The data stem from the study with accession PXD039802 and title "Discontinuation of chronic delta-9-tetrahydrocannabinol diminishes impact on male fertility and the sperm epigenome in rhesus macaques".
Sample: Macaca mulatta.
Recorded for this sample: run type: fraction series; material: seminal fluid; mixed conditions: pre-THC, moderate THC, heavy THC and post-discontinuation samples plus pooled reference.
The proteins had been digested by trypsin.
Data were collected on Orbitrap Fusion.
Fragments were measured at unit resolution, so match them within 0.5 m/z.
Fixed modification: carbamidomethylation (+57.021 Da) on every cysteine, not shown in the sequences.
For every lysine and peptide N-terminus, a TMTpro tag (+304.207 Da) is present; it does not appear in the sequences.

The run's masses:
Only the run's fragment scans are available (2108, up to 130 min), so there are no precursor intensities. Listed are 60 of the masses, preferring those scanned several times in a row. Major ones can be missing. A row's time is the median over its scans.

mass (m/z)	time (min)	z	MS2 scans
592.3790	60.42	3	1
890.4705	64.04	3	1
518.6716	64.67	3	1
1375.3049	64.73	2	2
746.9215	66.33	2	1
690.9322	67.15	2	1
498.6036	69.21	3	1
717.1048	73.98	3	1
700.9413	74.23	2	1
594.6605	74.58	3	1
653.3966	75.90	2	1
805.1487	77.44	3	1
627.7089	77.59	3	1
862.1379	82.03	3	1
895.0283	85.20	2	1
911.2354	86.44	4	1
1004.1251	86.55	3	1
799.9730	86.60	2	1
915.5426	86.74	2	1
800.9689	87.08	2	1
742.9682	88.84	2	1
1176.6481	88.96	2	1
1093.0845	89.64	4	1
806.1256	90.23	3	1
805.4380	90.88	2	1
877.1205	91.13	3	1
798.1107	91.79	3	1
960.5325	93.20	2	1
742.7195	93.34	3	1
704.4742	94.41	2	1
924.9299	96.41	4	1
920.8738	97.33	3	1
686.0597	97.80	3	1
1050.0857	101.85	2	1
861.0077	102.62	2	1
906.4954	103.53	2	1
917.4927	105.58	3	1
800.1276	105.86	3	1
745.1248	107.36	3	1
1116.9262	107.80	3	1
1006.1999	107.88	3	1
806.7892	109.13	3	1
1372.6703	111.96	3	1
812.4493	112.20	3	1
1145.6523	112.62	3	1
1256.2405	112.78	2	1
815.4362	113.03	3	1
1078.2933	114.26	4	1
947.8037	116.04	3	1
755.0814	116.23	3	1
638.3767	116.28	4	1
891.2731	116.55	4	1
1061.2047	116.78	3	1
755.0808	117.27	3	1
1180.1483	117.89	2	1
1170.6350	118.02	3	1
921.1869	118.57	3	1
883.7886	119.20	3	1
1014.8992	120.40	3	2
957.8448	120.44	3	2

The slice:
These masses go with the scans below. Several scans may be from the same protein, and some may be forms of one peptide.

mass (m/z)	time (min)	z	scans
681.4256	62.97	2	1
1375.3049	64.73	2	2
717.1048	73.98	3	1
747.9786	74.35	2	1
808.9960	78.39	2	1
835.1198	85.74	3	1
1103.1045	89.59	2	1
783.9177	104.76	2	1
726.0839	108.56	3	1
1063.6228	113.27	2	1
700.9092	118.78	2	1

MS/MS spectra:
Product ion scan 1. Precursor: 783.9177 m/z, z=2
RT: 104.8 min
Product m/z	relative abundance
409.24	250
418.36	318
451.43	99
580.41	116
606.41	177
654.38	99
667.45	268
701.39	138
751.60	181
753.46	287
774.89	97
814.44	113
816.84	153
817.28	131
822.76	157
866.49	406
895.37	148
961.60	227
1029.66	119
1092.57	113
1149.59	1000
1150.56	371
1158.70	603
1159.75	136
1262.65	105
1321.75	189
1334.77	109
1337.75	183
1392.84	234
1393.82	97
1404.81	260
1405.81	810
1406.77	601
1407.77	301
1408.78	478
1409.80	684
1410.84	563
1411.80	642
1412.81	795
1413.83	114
What each peak is: y9 = 1149.59, b7 = 1158.70, b5 = 866.49, y9 isotope = 1150.56, b1 = 418.36, b4 = 753.46, y3 = 409.24, b9 = 1392.84, y7 = 961.60, b8 = 1321.75, b3 = 606.41, y5 = 701.39, b7 isotope = 1159.75, b6 = 1029.66, y6 = 814.44, y8 = 1092.57, b9 isotope = 1393.82, precursor-H2O^2+ = 774.89
Best candidate: LGMFLYEYAR (99%)

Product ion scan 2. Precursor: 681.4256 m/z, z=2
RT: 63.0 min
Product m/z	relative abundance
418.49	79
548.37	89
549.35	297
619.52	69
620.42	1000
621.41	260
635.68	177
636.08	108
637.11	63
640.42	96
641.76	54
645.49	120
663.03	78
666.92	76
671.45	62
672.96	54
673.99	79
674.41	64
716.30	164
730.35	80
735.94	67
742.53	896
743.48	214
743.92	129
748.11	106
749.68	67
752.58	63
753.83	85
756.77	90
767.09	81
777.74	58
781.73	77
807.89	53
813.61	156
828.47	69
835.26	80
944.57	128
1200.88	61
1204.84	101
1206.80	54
What each peak is: b3 = 620.42, y4 = 742.53, b2 = 549.35, b3 isotope = 621.41, y4 isotope = 743.48, y5 = 813.61, y6 = 944.57, y3 = 645.49, y2 = 548.37, b1 = 418.49
Best candidate: LMAPPPK (99%)

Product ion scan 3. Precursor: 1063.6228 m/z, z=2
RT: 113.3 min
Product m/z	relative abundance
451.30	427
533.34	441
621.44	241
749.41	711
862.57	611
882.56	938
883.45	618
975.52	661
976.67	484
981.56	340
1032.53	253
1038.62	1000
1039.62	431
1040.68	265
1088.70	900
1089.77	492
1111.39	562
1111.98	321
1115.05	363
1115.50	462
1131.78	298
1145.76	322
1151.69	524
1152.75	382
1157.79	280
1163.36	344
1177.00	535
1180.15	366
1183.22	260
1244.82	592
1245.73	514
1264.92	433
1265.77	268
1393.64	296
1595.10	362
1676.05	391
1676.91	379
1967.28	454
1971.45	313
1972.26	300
What each peak is: y7 = 1038.62, y5 = 882.56, b7 = 1088.70, b4 = 749.41, b6 = 975.52, y5 isotope = 883.45, b5 = 862.57, b9 = 1244.82, y8 = 1151.69, b9 isotope = 1245.73, b7 isotope = 1089.77, b6 isotope = 976.67, b2 = 533.34, y9 = 1264.92, y7 isotope = 1039.62, y1 = 451.30, b13 = 1676.05, y8 isotope = 1152.75, b13 isotope = 1676.91, y6 = 981.56, b8 = 1145.76, y9 isotope = 1265.77, y3 = 621.44
Best candidate: LDTDILLGVTCGLK (99%)

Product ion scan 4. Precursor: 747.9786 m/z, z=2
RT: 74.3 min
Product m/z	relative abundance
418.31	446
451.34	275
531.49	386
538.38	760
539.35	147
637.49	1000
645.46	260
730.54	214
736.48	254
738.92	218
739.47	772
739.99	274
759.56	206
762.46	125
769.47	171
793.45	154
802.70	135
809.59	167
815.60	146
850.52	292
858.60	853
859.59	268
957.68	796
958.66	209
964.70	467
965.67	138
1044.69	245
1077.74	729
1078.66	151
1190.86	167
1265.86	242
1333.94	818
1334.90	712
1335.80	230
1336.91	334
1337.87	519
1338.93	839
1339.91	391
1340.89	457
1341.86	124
What each peak is: y3 = 637.49, b5 = 858.60, b6 = 957.68, y2 = 538.38, y7 = 1077.74, y6 = 964.70, b1 = 418.31, b2 = 531.49, y5 = 850.52, y1 = 451.34, b5 isotope = 859.59, b3 = 645.46, y4 = 736.48, b7 = 1044.69, precursor-H2O^2+ = 738.92, b6 isotope = 958.66, b4 = 759.56, y7 isotope = 1078.66, y2 isotope = 539.35, y6 isotope = 965.67
Best candidate: LLNNVVSK (99%)

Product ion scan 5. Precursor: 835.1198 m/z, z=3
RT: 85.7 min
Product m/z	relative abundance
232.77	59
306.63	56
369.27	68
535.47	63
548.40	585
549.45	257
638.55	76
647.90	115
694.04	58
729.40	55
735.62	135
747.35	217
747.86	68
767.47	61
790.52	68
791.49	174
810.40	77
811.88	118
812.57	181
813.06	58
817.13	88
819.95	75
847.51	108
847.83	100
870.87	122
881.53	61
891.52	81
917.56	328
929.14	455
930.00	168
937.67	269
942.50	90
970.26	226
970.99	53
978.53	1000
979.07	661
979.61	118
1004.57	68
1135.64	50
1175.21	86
What each peak is: b14^2+ = 978.53, y2 = 548.40, b13^2+ = 929.14, y2 isotope = 549.45, b10^2+ = 747.35, b11^2+ = 811.88, b12^2+ = 847.83, y4 = 810.40, y12^2+ = 819.95, y5 = 881.53, y11-H2O^2+ = 767.47
Best candidate: RPCFSALELDEAYVPK (90%)

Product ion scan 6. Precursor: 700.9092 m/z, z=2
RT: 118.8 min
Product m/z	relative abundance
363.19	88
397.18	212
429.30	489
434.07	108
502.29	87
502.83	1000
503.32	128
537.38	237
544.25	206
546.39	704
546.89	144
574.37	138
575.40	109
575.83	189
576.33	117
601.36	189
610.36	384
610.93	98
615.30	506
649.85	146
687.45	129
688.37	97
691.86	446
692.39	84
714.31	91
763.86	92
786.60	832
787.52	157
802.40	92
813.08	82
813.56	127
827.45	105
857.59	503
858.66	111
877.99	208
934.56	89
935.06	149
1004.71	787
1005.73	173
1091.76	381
What each peak is: b5 = 786.60, b7 = 1004.71, a3 = 546.39, y5 = 615.30, b6 = 857.59, precursor-H2O^2+ = 691.86, b8 = 1091.76, y3 = 397.18, y4 = 544.25, b7 isotope = 1005.73, b5 isotope = 787.52, b3 = 574.37, b4 = 687.45, b6 isotope = 858.66, y7 = 827.45, y6 = 714.31
Best candidate: GLVLVAFSQY (99%)

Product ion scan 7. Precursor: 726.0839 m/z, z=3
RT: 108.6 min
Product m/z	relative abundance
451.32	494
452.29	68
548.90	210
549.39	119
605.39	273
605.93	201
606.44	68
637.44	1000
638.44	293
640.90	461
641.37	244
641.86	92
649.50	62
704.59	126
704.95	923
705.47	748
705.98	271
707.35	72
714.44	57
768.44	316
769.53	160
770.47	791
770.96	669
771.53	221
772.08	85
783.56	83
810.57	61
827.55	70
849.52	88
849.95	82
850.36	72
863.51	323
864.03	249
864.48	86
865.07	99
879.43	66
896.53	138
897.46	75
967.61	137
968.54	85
What each peak is: y2 = 637.44, b10^2+ = 704.95, b11^2+ = 770.47, y1 = 451.32, b9^2+ = 640.90, b12^2+ = 863.51, y3 = 768.44, y2 isotope = 638.44, y7^2+ or b8^2+ = 605.39, b7^2+ = 548.90, y3 isotope = 769.53, y4 = 896.53, b6 or y5 = 967.61, y4 isotope = 897.46, y1 isotope = 452.29, y4-NH3 = 879.43, a5 = 810.57
Best candidate: LIVHAEELAQMWK (99%)

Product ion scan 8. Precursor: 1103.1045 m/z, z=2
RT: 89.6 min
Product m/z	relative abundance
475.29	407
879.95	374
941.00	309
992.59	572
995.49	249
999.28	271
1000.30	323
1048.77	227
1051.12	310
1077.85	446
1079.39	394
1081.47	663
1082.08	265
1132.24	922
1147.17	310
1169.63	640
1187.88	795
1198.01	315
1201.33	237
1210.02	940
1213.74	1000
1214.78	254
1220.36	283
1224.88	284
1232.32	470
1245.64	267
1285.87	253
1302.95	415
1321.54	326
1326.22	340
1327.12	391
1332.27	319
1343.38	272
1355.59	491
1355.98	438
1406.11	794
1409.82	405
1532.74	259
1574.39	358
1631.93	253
What each peak is: y7 = 1213.74, b7 = 992.59, b2 = 475.29, y10 = 1532.74, y7 isotope = 1214.78, y11 = 1631.93
Best candidate: AVVVGFDPHFSYMK (90%)

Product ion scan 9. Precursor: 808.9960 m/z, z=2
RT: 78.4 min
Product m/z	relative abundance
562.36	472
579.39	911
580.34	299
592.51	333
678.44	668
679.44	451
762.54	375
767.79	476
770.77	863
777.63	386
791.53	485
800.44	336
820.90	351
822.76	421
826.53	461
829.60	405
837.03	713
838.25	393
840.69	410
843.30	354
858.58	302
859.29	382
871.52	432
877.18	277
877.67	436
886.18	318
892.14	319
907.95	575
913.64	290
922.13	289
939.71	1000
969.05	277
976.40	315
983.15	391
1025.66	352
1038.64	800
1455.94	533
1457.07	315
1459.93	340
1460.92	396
What each peak is: b6 = 939.71, y2 = 579.39, b7 = 1038.64, y3 = 678.44, y4 = 791.53, b5 = 826.53, y6 = 1025.66, b3 = 592.51, y2 isotope = 580.34
Best candidate: STVSFLVQK (99%)

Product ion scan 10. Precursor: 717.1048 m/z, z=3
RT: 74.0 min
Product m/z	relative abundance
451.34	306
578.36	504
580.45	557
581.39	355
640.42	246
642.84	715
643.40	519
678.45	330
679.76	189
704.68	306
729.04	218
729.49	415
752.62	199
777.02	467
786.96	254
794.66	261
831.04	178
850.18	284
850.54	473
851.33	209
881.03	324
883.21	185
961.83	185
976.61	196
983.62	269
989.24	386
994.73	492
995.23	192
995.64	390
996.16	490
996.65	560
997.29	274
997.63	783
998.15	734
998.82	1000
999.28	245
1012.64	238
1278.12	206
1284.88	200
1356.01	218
What each peak is: b6^2+ = 642.84, y2 = 580.45, b5^2+ or y10^3+ = 578.36, y6 = 994.73, b7^2+ = 678.45, y1 = 451.34, b10^2+ = 850.18, y4 = 794.66, b7 = 1356.01, b8^2+ = 729.04, b6 = 1284.88, y6-H2O = 976.61, y9^2+ = 831.04
Best candidate: LAKAYEATLEK (99%)

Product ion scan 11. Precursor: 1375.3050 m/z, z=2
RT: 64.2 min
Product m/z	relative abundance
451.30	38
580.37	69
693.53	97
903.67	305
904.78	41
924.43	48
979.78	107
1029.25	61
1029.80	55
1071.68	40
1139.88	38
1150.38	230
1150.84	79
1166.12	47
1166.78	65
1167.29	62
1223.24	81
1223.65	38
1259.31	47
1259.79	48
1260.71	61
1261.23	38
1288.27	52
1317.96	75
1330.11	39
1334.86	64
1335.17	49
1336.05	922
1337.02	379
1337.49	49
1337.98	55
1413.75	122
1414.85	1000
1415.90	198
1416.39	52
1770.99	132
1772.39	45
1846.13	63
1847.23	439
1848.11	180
What each peak is: b6 = 1414.85, y6 = 1336.05, b7 = 1847.23, y6 isotope = 1337.02, y5 = 903.67, b11^2+ = 1150.38, b6 isotope = 1415.90, b7 isotope = 1848.11, y9 = 1770.99, b3 = 979.78, y3 = 693.53, y6-H2O = 1317.96, y2 = 580.37, y11^2+ = 1166.78, b9^2+ = 1029.25, y5 isotope = 904.78, b4 = 1139.88, y1 = 451.30
Best candidate: LKECCDKPLLEK (99%)

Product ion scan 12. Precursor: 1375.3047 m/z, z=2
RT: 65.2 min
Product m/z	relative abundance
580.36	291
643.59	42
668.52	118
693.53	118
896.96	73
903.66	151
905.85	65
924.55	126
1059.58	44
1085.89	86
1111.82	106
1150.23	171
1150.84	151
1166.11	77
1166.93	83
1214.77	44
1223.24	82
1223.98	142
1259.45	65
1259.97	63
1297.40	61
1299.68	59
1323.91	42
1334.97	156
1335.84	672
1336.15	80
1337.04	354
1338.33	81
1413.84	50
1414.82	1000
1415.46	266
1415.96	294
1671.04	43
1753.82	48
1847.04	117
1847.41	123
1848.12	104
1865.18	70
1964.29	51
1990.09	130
Same precursor as scan 11. The peaks in common include that scan's b6, b7, b11^2+, y2, y3, y5, y6 and y11^2+.
What each peak is: b6 = 1414.82, y6 = 1335.84, y2 = 580.36, b11^2+ = 1150.23, y5 = 903.66, y3 = 693.53, y6^2+ = 668.52, b7 = 1847.04, a4 = 1111.82, b10^2+ = 1085.89, y11^2+ = 1166.93, b5 = 1299.68
Best candidate: LKECCDKPLLEK (99%)

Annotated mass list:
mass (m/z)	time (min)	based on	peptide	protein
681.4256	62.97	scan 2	LMAPPPK	GLB1
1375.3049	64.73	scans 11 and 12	LKECCDKPLLEK	ALB
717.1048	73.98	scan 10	LAKAYEATLEK	ALB
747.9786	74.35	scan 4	LLNNVVSK	BPIFA2
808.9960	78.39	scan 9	STVSFLVQK	BPIFA2
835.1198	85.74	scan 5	RPCFSALELDEAYVPK	ALB
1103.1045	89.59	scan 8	AVVVGFDPHFSYMK	PGP
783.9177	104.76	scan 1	LGMFLYEYAR	ALB
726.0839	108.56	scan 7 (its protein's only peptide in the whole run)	LIVHAEELAQMWK	ROPN1B (rests on one peptide)
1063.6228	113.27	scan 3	LDTDILLGVTCGLK	PGP
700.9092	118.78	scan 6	GLVLVAFSQY	ALB

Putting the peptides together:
- Scans 1, 5, 6, 10, 11 and 12: 5 peptides of Albumin (ALB, Q28522). These scans cover residues 37-46, 291-302, 343-352, 365-375 and 501-516 of its 600 residues.
- Scans 3 and 8: 2 peptides of Glycerol-3-phosphate phosphatase (PGP, A0A5F7ZS74). These scans cover residues 168-181 and 263-276 of its 322 residues.
- Scans 4 and 9: 2 peptides of BPI fold containing family A member 2 (BPIFA2, A0A5F7ZW96). These scans cover residues 84-91 and 206-214 of its 249 residues.